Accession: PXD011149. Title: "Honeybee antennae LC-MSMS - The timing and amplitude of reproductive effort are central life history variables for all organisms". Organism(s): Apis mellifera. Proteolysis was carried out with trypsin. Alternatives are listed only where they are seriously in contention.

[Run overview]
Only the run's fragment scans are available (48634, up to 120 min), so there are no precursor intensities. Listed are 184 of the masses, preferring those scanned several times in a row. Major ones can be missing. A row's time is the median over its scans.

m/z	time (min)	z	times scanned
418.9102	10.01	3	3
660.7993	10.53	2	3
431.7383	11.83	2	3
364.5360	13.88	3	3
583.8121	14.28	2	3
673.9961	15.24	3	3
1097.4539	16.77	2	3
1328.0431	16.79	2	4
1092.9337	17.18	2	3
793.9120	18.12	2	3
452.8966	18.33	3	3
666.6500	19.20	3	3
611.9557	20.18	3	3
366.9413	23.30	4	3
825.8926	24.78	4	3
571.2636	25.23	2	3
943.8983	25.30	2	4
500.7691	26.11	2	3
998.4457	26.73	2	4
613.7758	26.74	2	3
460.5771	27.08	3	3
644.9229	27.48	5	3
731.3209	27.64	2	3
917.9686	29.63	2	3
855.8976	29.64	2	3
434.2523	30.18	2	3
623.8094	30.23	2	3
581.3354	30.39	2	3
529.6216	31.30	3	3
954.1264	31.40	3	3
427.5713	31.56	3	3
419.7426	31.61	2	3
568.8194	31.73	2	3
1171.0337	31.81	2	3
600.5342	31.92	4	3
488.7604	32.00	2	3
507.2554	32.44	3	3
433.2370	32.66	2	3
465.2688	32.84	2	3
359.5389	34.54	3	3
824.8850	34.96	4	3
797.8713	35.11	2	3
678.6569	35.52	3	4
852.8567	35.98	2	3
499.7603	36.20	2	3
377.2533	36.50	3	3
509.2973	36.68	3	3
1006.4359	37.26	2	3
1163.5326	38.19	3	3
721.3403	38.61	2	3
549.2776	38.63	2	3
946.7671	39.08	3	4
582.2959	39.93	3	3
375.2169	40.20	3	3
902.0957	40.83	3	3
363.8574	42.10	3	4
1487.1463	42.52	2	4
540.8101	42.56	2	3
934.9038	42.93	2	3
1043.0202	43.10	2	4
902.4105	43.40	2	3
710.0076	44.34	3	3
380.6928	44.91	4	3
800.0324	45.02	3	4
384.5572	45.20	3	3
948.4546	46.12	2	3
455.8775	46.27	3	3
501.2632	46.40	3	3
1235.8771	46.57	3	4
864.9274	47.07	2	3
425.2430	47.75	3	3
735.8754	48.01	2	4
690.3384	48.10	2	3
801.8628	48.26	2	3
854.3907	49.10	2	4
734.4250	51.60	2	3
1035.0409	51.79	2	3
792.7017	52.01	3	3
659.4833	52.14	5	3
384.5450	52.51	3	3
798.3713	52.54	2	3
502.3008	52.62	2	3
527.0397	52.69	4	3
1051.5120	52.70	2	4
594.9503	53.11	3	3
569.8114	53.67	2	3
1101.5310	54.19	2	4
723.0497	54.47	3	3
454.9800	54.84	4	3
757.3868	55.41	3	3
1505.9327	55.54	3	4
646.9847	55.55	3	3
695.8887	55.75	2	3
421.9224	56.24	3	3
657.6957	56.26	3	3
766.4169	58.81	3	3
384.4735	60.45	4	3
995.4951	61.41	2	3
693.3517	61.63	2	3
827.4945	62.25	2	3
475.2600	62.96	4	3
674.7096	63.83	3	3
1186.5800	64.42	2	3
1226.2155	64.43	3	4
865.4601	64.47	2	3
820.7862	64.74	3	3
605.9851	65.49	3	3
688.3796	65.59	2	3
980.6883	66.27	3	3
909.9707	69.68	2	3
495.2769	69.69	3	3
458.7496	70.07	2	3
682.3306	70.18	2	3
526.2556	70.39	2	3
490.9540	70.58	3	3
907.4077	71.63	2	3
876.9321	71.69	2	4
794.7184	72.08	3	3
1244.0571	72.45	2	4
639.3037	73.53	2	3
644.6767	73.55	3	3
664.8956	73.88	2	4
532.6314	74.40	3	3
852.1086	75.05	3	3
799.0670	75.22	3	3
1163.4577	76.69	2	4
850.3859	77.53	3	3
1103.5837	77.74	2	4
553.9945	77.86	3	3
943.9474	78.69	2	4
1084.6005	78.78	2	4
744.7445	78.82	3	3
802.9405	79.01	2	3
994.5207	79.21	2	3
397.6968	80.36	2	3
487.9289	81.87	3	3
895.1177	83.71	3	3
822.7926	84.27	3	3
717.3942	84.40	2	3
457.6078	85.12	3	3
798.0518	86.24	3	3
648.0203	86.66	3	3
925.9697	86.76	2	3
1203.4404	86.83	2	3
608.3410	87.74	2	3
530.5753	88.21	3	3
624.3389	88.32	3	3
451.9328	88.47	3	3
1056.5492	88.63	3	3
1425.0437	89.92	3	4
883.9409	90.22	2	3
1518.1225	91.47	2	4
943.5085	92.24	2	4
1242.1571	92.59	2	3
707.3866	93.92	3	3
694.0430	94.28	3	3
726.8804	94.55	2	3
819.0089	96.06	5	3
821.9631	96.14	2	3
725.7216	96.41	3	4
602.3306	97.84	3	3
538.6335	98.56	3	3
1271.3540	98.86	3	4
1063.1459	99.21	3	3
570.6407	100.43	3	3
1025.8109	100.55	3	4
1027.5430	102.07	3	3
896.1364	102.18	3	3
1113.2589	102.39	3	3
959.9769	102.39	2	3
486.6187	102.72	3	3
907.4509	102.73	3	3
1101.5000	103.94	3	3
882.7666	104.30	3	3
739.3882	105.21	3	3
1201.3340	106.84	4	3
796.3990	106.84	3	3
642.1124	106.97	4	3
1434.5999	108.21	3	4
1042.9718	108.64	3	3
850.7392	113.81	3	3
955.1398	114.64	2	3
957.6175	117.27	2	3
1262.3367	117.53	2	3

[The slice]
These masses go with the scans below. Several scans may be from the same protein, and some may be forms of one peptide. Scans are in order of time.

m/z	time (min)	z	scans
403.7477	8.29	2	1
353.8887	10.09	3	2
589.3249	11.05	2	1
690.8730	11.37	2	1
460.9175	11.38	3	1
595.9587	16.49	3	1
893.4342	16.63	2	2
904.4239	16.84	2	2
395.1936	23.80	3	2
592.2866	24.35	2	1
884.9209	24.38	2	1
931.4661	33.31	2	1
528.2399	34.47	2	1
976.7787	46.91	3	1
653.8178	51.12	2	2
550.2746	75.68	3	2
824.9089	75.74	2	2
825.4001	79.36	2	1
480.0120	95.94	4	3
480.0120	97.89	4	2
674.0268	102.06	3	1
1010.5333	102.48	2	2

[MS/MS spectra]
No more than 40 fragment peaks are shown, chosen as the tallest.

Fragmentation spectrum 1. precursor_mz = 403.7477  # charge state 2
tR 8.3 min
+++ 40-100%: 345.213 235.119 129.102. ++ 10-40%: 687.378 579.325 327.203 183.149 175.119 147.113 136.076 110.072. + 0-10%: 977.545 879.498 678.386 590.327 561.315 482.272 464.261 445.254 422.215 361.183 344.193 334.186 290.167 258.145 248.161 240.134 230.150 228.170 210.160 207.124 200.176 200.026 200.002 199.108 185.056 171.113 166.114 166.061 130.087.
Proposed peptide: KVPHPTK
Est. probability: 99%
From: Histone H1 (725238, A0A7M7GF69)
Identified fragments: 147.113 = y1 +K, 248.161 = y2 +T, 345.213 = y3 +P, 482.272 = y4 +H, 579.325 = y5 +P, 290.167 = y5^2+, 228.170 = b2 +KV, 129.102 = y1-H2O, 130.087 = y1-NH3, 230.150 = y2-H2O, 327.203 = y3-H2O, 464.261 = y4-H2O, 561.315 = y5-H2O, 210.160 = b2-H2O, 445.254 = b4-NH3, 200.176 = a2, 171.113 = internal-PT-CO, 199.108 = internal-PT, 207.124 = internal-PH-CO, 235.119 = internal-PH, 334.186 = internal-VPH, 110.072 = imm(H)

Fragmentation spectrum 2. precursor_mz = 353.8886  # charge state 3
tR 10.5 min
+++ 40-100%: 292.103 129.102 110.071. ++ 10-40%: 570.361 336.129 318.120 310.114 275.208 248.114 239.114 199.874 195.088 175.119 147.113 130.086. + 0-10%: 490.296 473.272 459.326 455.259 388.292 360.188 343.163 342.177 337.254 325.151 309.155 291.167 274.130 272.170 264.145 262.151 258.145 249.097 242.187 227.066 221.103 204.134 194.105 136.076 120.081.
Proposed peptide: KGSSLQAIKK
Est. probability: 99%
From: Histone H1 (725238, A0A7M7GF69)
Identified fragments: 147.113 = y1 +K, 275.208 = y2 +K, 388.292 = y3 +I, 459.326 = y4 +A, 360.188 = b4, 473.272 = b5 +L, 129.102 = y1-H2O, 130.086 = y1-NH3, 570.361 = y5-NH3, 342.177 = b4-H2O, 343.163 = b4-NH3, 455.259 = b5-H2O

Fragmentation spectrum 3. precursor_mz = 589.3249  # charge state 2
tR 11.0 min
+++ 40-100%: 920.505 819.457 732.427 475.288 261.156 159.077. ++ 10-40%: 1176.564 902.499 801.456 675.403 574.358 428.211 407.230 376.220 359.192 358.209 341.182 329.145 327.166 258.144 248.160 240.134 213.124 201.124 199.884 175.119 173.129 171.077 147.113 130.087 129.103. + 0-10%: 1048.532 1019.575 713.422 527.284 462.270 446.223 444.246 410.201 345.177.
Proposed peptide: SAVTSGTVVQTK
Est. probability: 99%
From: Histone H1 (725238, A0A7M7GF69)
Identified fragments: 147.113 = y1 +K, 248.160 = y2 +T, 376.220 = y3 +Q, 475.288 = y4 +V, 574.358 = y5 +V, 675.403 = y6 +T, 732.427 = y7 +G, 819.457 = y8 +S, 920.505 = y9 +T, 1019.575 = y10 +V, 159.077 = b2 +SA, 258.144 = b3 +V, 359.192 = b4 +T, 446.223 = b5 +S, 129.103 = y1-H2O, 130.087 = y1-NH3, 358.209 = y3-H2O, 902.499 = y9-H2O, 240.134 = b3-H2O, 341.182 = b4-H2O, 428.211 = b5-H2O, 173.129 = internal-VT-CO, 201.124 = internal-VT, 345.177 = internal-VTSG

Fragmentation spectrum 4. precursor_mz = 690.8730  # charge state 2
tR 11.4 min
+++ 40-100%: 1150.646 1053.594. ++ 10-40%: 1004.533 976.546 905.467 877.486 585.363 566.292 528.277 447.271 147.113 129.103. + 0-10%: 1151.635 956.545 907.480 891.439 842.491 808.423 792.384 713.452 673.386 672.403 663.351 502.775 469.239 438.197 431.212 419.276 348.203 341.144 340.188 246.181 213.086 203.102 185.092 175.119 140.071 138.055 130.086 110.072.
Proposed peptide: ETPPNEKPEIVK
Est. probability: 99%
From: 40S ribosomal protein S15 (551644, A0A7M7TFW1)
Identified fragments: 147.113 = y1 +K, 246.181 = y2 +V, 585.363 = y5 +PEI, 713.452 = y6 +K, 842.491 = y7 +E, 956.545 = y8 +N, 1053.594 = y9 +P, 1150.646 = y10 +P, 129.103 = y1-H2O, 130.086 = y1-NH3, 213.086 = b2-H2O, 203.102 = a2, 340.188 = internal-PEI, 341.144 = internal-PNE, 438.197 = internal-PPNE, 469.239 = internal-PNEK, 566.292 = internal-PPNEK, 663.351 = internal-PPNEKP

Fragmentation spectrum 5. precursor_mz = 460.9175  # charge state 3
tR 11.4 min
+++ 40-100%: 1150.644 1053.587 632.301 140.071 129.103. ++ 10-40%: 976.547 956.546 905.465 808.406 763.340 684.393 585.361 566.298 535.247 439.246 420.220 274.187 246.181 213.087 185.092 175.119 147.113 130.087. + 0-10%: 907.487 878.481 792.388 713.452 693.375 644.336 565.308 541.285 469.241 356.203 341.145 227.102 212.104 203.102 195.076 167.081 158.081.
The same neutral mass as scan 4, at another charge and at about the same time. The peaks in common include scan 4's y1, y2, y5, y6, y8, y9 and y10.
Proposed peptide: ETPPNEKPEIVK
Est. probability: 99%
From: 40S ribosomal protein S15 (551644, A0A7M7TFW1)
Identified fragments: 147.113 = y1 +K, 246.181 = y2 +V, 585.361 = y5 +PEI, 713.452 = y6 +K, 956.546 = y8 +NE, 1053.587 = y9 +P, 1150.644 = y10 +P, 129.103 = y1-H2O, 130.087 = y1-NH3, 213.087 = b2-H2O, 203.102 = a2, 341.145 = internal-PNE, 469.241 = internal-PNEK

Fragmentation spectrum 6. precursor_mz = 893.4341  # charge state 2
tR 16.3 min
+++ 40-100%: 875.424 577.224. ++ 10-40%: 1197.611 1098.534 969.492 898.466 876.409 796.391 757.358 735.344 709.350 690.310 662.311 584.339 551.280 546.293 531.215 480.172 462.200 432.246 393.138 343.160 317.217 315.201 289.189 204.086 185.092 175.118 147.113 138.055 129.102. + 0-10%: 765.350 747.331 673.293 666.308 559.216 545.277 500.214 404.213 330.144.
Proposed peptide: ANSGSTAVEAAENPTAPAK
Est. probability: 90%
From: Histone H1 (725238, A0A7M7GF69)
Identified fragments: 147.113 = y1 +K, 315.201 = y3 +PA, 584.339 = y6 +PTA, 898.466 = y9 +AEN, 969.492 = y10 +A, 1098.534 = y11 +E, 1197.611 = y12 +V, 330.144 = b4, 129.102 = y1-H2O, 500.214 = b6-H2O

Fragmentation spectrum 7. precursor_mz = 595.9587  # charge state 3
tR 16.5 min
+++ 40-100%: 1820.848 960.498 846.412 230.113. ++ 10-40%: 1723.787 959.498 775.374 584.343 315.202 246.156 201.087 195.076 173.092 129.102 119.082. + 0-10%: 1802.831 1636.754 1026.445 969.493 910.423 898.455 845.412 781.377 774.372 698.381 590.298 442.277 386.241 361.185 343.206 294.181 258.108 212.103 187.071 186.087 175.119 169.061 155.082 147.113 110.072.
Same neutral mass as scan 6, in a different charge state and at about the same time. The peaks in common include scan 6's y1, y3, y6, y9 and y10.
Proposed peptide: ANSGSTAVEAAENPTAPAK
Est. probability: 90%
From: Histone H1 (725238, A0A7M7GF69)
Identified fragments: 147.113 = y1 +K, 315.202 = y3 +PA, 386.241 = y4 +A, 584.343 = y6 +PT, 698.381 = y7 +N, 898.455 = y9 +AE, 969.493 = y10 +A, 186.087 = b2 +AN, 129.102 = y1-H2O, 590.298 = y12-H2O^2+, 169.061 = b2-NH3
Apparently also in the isolation window: AEAEGVPSGERPTGEDESHVAPR, charge 4, m/z 595.03; its peaks: 175.119 = y1, 201.087 = b2, 343.206 = y3, 442.277 = y4, 1723.787 = y16, 1820.848 = y17

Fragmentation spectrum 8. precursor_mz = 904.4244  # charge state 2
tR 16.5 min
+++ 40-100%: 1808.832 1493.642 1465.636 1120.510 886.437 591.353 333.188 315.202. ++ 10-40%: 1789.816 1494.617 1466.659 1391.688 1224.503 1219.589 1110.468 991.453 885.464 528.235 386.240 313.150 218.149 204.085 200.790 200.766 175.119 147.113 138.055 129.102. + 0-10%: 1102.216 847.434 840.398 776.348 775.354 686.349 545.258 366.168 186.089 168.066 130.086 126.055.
Against scan 7, this peptide measures about 21.98 Da heavier. Shared peaks include that scan's b2, y1, y3 and y4.
Proposed peptide: ANSGSTAVEAAENPTAPAK + a sodium ion in place of a proton (+21.982 Da) (site open)
Est. probability: 90%
From: Histone H1 (725238, A0A7M7GF69)
Identified fragments: 147.113 = y1 +K, 218.149 = y2 +A, 315.202 = y3 +P, 386.240 = y4 +A, 1120.510 = y11, 1219.589 = y12 +V, 1391.688 = y14 +TA, 186.089 = b2 +AN, 1110.468 = b12, 1224.503 = b13 +N, 1493.642 = b16 +PTA, 129.102 = y1-H2O, 130.086 = y1-NH3, 313.150 = internal-NPT

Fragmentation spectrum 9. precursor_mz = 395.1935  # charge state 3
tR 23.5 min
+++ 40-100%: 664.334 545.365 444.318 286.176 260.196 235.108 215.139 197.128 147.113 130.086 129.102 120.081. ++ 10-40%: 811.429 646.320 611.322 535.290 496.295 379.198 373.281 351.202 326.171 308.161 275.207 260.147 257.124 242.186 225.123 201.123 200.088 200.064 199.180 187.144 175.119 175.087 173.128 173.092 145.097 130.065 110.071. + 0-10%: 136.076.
Proposed peptide: DFGSIEEMKK
Est. probability: 90%
From: Superoxide dismutase (410082, A0A7M6UW24)
Identified fragments: 147.113 = y1 +K, 275.207 = y2 +K, 535.290 = y4 +EM, 664.334 = y5 +E, 129.102 = y1-H2O, 130.086 = y1-NH3, 646.320 = y5-H2O, 235.108 = a2, 120.081 = imm(F)

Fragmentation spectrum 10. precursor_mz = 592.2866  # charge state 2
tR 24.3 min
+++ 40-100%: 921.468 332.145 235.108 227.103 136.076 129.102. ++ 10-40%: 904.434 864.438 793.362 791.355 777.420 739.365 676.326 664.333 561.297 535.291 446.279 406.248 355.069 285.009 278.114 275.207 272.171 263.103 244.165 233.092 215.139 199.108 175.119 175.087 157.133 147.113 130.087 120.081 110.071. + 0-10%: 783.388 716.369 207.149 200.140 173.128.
The same neutral mass as scan 9, at another charge. Shared peaks include that scan's y1, y2, y4 and y5.
Proposed peptide: DFGSIEEMKK
Est. probability: 99%
From: Superoxide dismutase (410082, A0A7M6UW24)
Identified fragments: 147.113 = y1 +K, 275.207 = y2 +K, 406.248 = y3 +M, 535.291 = y4 +E, 664.333 = y5 +E, 777.420 = y6 +I, 921.468 = y8 +GS, 263.103 = b2 +DF, 129.102 = y1-H2O, 130.087 = y1-NH3, 235.108 = a2, 120.081 = imm(F)

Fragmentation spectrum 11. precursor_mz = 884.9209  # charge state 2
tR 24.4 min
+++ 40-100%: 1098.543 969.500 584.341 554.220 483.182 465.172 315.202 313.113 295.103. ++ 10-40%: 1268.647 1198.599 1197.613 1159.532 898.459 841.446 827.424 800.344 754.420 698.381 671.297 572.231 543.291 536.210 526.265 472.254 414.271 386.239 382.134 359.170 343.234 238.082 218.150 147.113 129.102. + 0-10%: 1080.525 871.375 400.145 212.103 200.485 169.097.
Against scan 6, the neutral mass is about 17.03 Da lighter. The peaks in common include that scan's y1, y3, y6, y9, y10, y11 and y12. Shifted by that mass: scan 6's b4 to 313.113.
Proposed peptide: AN[Ammonia-loss]SGSTAVEAAENPTAPAK
Est. probability: 70%
From: Histone H1 (725238, A0A7M7GF69), if the peptide is right
Identified fragments: 147.113 = y1 +K, 218.150 = y2 +A, 315.202 = y3 +P, 386.239 = y4 +A, 584.341 = y6 +PT, 698.381 = y7 +N, 827.424 = y8 +E, 898.459 = y9 +A, 969.500 = y10 +A, 1098.543 = y11 +E, 1197.613 = y12 +V, 1268.647 = y13 +A, 313.113 = b4, 400.145 = b5 +S, 572.231 = b7 +TA, 671.297 = b8 +V, 800.344 = b9 +E, 871.375 = b10 +A, 129.102 = y1-H2O, 1080.525 = y11-H2O, 238.082 = b3-H2O, 295.103 = b4-H2O, 382.134 = b5-H2O, 483.182 = b6-H2O, 554.220 = b7-H2O, 169.097 = internal-AP, 212.103 = internal-NP

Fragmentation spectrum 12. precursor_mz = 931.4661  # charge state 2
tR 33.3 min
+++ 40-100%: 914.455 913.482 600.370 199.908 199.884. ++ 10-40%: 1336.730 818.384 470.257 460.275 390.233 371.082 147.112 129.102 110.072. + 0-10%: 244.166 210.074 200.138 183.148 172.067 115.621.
Proposed peptide: unknown

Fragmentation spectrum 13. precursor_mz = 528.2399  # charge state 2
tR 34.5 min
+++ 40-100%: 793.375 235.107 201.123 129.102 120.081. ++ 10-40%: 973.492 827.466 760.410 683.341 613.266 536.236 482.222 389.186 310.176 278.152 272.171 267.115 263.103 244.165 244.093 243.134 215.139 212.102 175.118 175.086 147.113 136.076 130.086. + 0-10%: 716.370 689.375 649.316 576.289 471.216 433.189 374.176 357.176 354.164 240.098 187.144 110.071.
Relative to scan 10, this peptide measures about 128.09 Da lighter. Shared peaks include scan 10's b2 and y1. Shifted by that mass: that scan's y3 to 278.152 (y2 here), y5 to 536.236 (y4 here), y6 to 649.316 (y5 here), y8 to 793.375 (y7 here).
Proposed peptide: DFGSIEEMK
Est. probability: 99%
From: Superoxide dismutase (410082, A0A7M6UW24)
Identified fragments: 147.113 = y1 +K, 278.152 = y2 +M, 536.236 = y4 +EE, 649.316 = y5 +I, 793.375 = y7 +GS, 263.103 = b2 +DF, 129.102 = y1-H2O, 130.086 = y1-NH3, 389.186 = y3-H2O, 235.107 = a2, 120.081 = imm(F)

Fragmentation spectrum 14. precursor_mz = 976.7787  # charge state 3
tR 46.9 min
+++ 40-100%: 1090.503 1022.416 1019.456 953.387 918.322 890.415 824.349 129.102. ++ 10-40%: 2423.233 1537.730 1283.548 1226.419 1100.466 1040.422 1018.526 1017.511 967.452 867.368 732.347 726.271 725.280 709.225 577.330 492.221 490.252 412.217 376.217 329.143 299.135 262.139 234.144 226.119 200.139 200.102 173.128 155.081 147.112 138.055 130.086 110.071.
Proposed peptide: HQETDNVESLENTNNIAESANQDIDK
Est. probability: 90%
From: Cell division cycle protein 16 homolog isoform X1 (550920, A0A7M7TFR4)
Identified fragments: 147.112 = y1 +K, 262.139 = y2 +D, 490.252 = y4 +DI, 732.347 = y6 +NQ, 890.415 = y8 +SA, 1019.456 = y9 +E, 1090.503 = y10 +A, 725.280 = b6, 824.349 = b7 +V, 953.387 = b8 +E, 1040.422 = b9 +S, 129.102 = y1-H2O, 130.086 = y1-NH3, 1022.416 = b9-H2O, 329.143 = internal-DNV, 110.071 = imm(H)

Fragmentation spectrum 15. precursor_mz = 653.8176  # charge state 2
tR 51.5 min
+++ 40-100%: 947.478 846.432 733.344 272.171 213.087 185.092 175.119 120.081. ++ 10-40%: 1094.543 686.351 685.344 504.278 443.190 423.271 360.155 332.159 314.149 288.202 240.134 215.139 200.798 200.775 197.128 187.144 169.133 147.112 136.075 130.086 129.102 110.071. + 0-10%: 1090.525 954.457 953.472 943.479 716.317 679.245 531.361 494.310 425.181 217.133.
Proposed peptide: no peptide assigned

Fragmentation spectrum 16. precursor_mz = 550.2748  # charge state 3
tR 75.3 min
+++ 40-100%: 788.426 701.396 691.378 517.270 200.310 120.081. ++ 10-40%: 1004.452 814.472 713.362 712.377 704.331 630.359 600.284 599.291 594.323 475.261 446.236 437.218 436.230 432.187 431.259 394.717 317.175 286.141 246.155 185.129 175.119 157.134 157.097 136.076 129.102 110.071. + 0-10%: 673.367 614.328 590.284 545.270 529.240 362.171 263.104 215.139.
Proposed peptide: AIFDVVNWNDVNSR
Est. probability: 90%
From: Superoxide dismutase (410082, A0A7M6UW24)
Identified fragments: 175.119 = y1 +R, 475.261 = y4 +VNS, 590.284 = y5 +D, 704.331 = y6 +N, 1004.452 = y8 +NW, 185.129 = b2 +AI, 157.134 = a2, 362.171 = internal-FDV, 120.081 = imm(F)
Apparently also in the isolation window: NLHAYLFPPYGNIK, charge 3, m/z 549.63; its peaks: 431.259 = y4, 436.230 = b4, 594.323 = y5, 599.291 = b5, 691.378 = y6, 712.377 = b6, 788.426 = y7

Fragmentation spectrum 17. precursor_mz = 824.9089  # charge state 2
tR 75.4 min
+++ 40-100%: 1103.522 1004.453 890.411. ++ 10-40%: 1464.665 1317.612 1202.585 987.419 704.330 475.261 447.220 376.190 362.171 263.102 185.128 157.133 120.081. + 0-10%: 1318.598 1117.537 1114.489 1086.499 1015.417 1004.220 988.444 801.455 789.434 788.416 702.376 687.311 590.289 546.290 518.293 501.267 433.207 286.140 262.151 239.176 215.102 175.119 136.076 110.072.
Same neutral mass as scan 16, at another charge and at about the same time. The peaks in common include scan 16's b2, y1, y4, y5, y6 and y8.
Proposed peptide: AIFDVVNWNDVNSR
Est. probability: 99%
From: Superoxide dismutase (410082, A0A7M6UW24)
Identified fragments: 175.119 = y1 +R, 262.151 = y2 +S, 376.190 = y3 +N, 475.261 = y4 +V, 590.289 = y5 +D, 704.330 = y6 +N, 890.411 = y7 +W, 1004.453 = y8 +N, 1103.522 = y9 +V, 1202.585 = y10 +V, 1317.612 = y11 +D, 1464.665 = y12 +F, 185.128 = b2 +AI, 447.220 = b4 +FD, 546.290 = b5 +V, 687.311 = y6-NH3, 987.419 = y8-NH3, 1086.499 = y9-NH3, 157.133 = a2, 518.293 = a5, 215.102 = internal-DV, 263.102 = internal-FD, 362.171 = internal-FDV, 120.081 = imm(F)

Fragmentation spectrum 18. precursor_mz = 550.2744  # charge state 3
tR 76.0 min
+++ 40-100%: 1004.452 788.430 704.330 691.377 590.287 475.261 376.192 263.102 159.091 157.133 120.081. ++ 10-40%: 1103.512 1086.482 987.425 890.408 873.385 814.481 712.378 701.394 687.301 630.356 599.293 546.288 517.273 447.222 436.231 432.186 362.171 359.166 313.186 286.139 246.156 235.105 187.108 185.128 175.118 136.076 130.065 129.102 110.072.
Same precursor as scan 16. Recurring here: that scan's b2, y1, y4, y5, y6 and y8.
Proposed peptide: AIFDVVNWNDVNSR
Est. probability: 99%
From: Superoxide dismutase (410082, A0A7M6UW24)
Identified fragments: 175.118 = y1 +R, 376.192 = y3 +NS, 475.261 = y4 +V, 590.287 = y5 +D, 704.330 = y6 +N, 890.408 = y7 +W, 1004.452 = y8 +N, 1103.512 = y9 +V, 185.128 = b2 +AI, 447.222 = b4 +FD, 546.288 = b5 +V, 359.166 = y3-NH3, 687.301 = y6-NH3, 873.385 = y7-NH3, 987.425 = y8-NH3, 157.133 = a2, 235.105 = internal-FD-CO, 263.102 = internal-FD, 313.186 = internal-VVN, 362.171 = internal-FDV, 120.081 = imm(F), 159.091 = imm(W)
Apparently also in the isolation window: NLHAYLFPPYGNIK, charge 3, m/z 549.63; its peaks: 436.231 = b4, 599.293 = b5, 691.377 = y6, 712.378 = b6, 788.430 = y7

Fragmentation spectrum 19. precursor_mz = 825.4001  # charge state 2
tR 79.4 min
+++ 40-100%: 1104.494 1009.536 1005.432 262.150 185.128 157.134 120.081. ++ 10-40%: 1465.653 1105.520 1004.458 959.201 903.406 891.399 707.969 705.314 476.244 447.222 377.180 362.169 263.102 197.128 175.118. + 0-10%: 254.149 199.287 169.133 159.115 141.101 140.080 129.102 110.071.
Compared with scan 17, this peptide measures about 0.98 Da heavier. The peaks in common include that scan's b2, b4, y1 and y2. Moved by the same mass: that scan's y3 to 377.180, y4 to 476.244, y6 to 705.314, y7 to 891.399, y8 to 1005.432.
Proposed peptide: AIFDVVNWNDVN[Deamidated]SR
Est. probability: 99%
From: Superoxide dismutase (410082, A0A7M6UW24)
Identified fragments: 175.118 = y1 +R, 262.150 = y2 +S, 377.180 = y3 +N[Deamidated], 476.244 = y4 +V, 705.314 = y6 +ND, 891.399 = y7 +W, 1005.432 = y8 +N, 1104.494 = y9 +V, 1465.653 = y12 +FDV, 185.128 = b2 +AI, 447.222 = b4 +FD, 157.134 = a2, 263.102 = internal-FD, 362.169 = internal-FDV, 120.081 = imm(F)

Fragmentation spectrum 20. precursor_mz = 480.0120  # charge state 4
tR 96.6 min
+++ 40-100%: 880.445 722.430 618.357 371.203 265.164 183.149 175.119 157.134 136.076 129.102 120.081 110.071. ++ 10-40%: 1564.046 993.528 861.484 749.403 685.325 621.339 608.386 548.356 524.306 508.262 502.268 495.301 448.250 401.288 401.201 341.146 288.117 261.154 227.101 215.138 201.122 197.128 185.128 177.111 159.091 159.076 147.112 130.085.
Proposed peptide: ALEPIISAEIMQLHHSK
Est. probability: 99%
From: Superoxide dismutase (410082, A0A7M6UW24)
Identified fragments: 147.112 = y1 +K, 371.203 = y3 +HS, 508.262 = y4 +H, 749.403 = y6 +QL, 880.445 = y7 +M, 993.528 = y8 +I, 185.128 = b2 +AL, 524.306 = b5 +EPI, 129.102 = y1-H2O, 130.085 = y1-NH3, 157.134 = a2, 288.117 = internal-SAE, 401.201 = internal-ISAE, 110.071 = imm(H)

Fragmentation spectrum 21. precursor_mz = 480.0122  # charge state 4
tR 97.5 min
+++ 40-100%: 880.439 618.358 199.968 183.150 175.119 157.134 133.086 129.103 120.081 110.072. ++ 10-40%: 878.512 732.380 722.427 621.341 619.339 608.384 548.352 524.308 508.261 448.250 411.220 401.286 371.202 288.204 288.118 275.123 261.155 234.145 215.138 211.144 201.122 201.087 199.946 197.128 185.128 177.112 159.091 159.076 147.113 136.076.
The same precursor as scan 20. Recurring here: scan 20's b2, b5, y1, y3, y4 and y7.
Proposed peptide: ALEPIISAEIMQLHHSK
Est. probability: 99%
From: Superoxide dismutase (410082, A0A7M6UW24)
Identified fragments: 147.113 = y1 +K, 234.145 = y2 +S, 371.202 = y3 +H, 508.261 = y4 +H, 621.341 = y5 +L, 880.439 = y7 +MQ, 185.128 = b2 +AL, 411.220 = b4 +EP, 524.308 = b5 +I, 129.103 = y1-H2O, 732.380 = y6-NH3, 157.134 = a2, 288.118 = internal-SAE, 110.072 = imm(H)

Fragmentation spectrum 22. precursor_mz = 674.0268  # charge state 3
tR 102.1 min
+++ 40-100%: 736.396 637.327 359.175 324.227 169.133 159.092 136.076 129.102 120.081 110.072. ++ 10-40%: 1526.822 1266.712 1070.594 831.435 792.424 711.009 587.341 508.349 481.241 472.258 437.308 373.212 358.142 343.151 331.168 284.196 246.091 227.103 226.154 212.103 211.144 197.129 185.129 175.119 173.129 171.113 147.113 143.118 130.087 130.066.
Proposed peptide: NMIIVPEMVGSIVGVYNGK
Est. probability: 90%
From: 40S ribosomal protein S15 (551644, A0A7M7TFW1)
Identified fragments: 147.113 = y1 +K, 481.241 = y4 +YNG, 637.327 = y6 +GV, 736.396 = y7 +V, 246.091 = b2 +NM, 359.175 = b3 +I, 472.258 = b4 +I, 129.102 = y1-H2O, 130.087 = y1-NH3, 358.142 = internal-PEM, 136.076 = imm(Y)

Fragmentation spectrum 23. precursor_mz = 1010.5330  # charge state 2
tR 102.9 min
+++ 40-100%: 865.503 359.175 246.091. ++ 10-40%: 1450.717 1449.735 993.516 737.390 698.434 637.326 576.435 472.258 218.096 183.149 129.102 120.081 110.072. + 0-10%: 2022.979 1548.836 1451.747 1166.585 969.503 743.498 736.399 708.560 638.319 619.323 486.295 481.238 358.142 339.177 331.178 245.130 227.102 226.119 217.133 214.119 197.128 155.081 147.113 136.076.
The same neutral mass as scan 22, at another charge. Shared peaks include scan 22's b2, b3, b4, y1, y4, y6 and y7.
Proposed peptide: NMIIVPEMVGSIVGVYNGK
Est. probability: 90%
From: 40S ribosomal protein S15 (551644, A0A7M7TFW1)
Identified fragments: 147.113 = y1 +K, 481.238 = y4 +YNG, 637.326 = y6 +GV, 736.399 = y7 +V, 1449.735 = y14, 246.091 = b2 +NM, 359.175 = b3 +I, 472.258 = b4 +I, 129.102 = y1-H2O, 218.096 = a2, 331.178 = a3, 197.128 = internal-VP, 227.102 = internal-PE, 245.130 = internal-MI, 358.142 = internal-PEM, 136.076 = imm(Y)

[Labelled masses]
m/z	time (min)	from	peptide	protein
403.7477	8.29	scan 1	KVPHPTK	Histone H1 (A0A7M7GF69)
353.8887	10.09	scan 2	KGSSLQAIKK	Histone H1 (A0A7M7GF69)
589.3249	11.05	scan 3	SAVTSGTVVQTK	Histone H1 (A0A7M7GF69)
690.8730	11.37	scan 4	ETPPNEKPEIVK	40S ribosomal protein S15 (A0A7M7TFW1)
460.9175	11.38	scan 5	ETPPNEKPEIVK	40S ribosomal protein S15 (A0A7M7TFW1)
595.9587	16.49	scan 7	ANSGSTAVEAAENPTAPAK	Histone H1 (A0A7M7GF69)
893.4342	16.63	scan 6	ANSGSTAVEAAENPTAPAK	Histone H1 (A0A7M7GF69)
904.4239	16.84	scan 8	ANSGSTAVEAAENPTAPAK + a sodium ion in place of a proton (+21.982 Da) (site open)	Histone H1 (A0A7M7GF69)
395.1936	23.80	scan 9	DFGSIEEMKK	Superoxide dismutase (A0A7M6UW24)
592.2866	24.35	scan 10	DFGSIEEMKK	Superoxide dismutase (A0A7M6UW24)
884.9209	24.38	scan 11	AN[Ammonia-loss]SGSTAVEAAENPTAPAK (uncertain)	Histone H1 (A0A7M7GF69), if the peptide is right
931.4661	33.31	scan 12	unlabelled	-
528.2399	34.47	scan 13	DFGSIEEMK	Superoxide dismutase (A0A7M6UW24)
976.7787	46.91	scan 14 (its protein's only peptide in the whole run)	HQETDNVESLENTNNIAESANQDIDK	Cell division cycle protein 16 homolog isoform X1 (A0A7M7TFR4) (rests on one peptide)
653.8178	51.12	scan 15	unlabelled	-
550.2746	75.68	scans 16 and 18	AIFDVVNWNDVNSR	Superoxide dismutase (A0A7M6UW24)
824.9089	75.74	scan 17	AIFDVVNWNDVNSR	Superoxide dismutase (A0A7M6UW24)
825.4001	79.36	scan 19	AIFDVVNWNDVN[Deamidated]SR	Superoxide dismutase (A0A7M6UW24)
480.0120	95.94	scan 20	ALEPIISAEIMQLHHSK	Superoxide dismutase (A0A7M6UW24)
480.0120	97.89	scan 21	ALEPIISAEIMQLHHSK	Superoxide dismutase (A0A7M6UW24)
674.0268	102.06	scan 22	NMIIVPEMVGSIVGVYNGK	40S ribosomal protein S15 (A0A7M7TFW1)
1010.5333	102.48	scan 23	NMIIVPEMVGSIVGVYNGK	40S ribosomal protein S15 (A0A7M7TFW1)

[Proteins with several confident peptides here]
- Scans 1, 2, 3, 6, 7 and 8: 4 peptides of Histone H1 (725238, A0A7M7GF69). These scans cover residues 5-23, 57-66, 89-100 and 123-129 of its 224 residues. Scan 11 may belong here too.
- Scans 4, 5, 22 and 23: 2 peptides of 40S ribosomal protein S15 (551644, A0A7M7TFW1). These scans cover residues 68-79 and 84-102 of its 147 residues.
- Scans 9, 10, 13, 16, 17, 18, 19, 20 and 21: 4 peptides of Superoxide dismutase (410082, A0A7M6UW24). These scans cover residues 33-49, 119-128 and 198-211 of its 218 residues.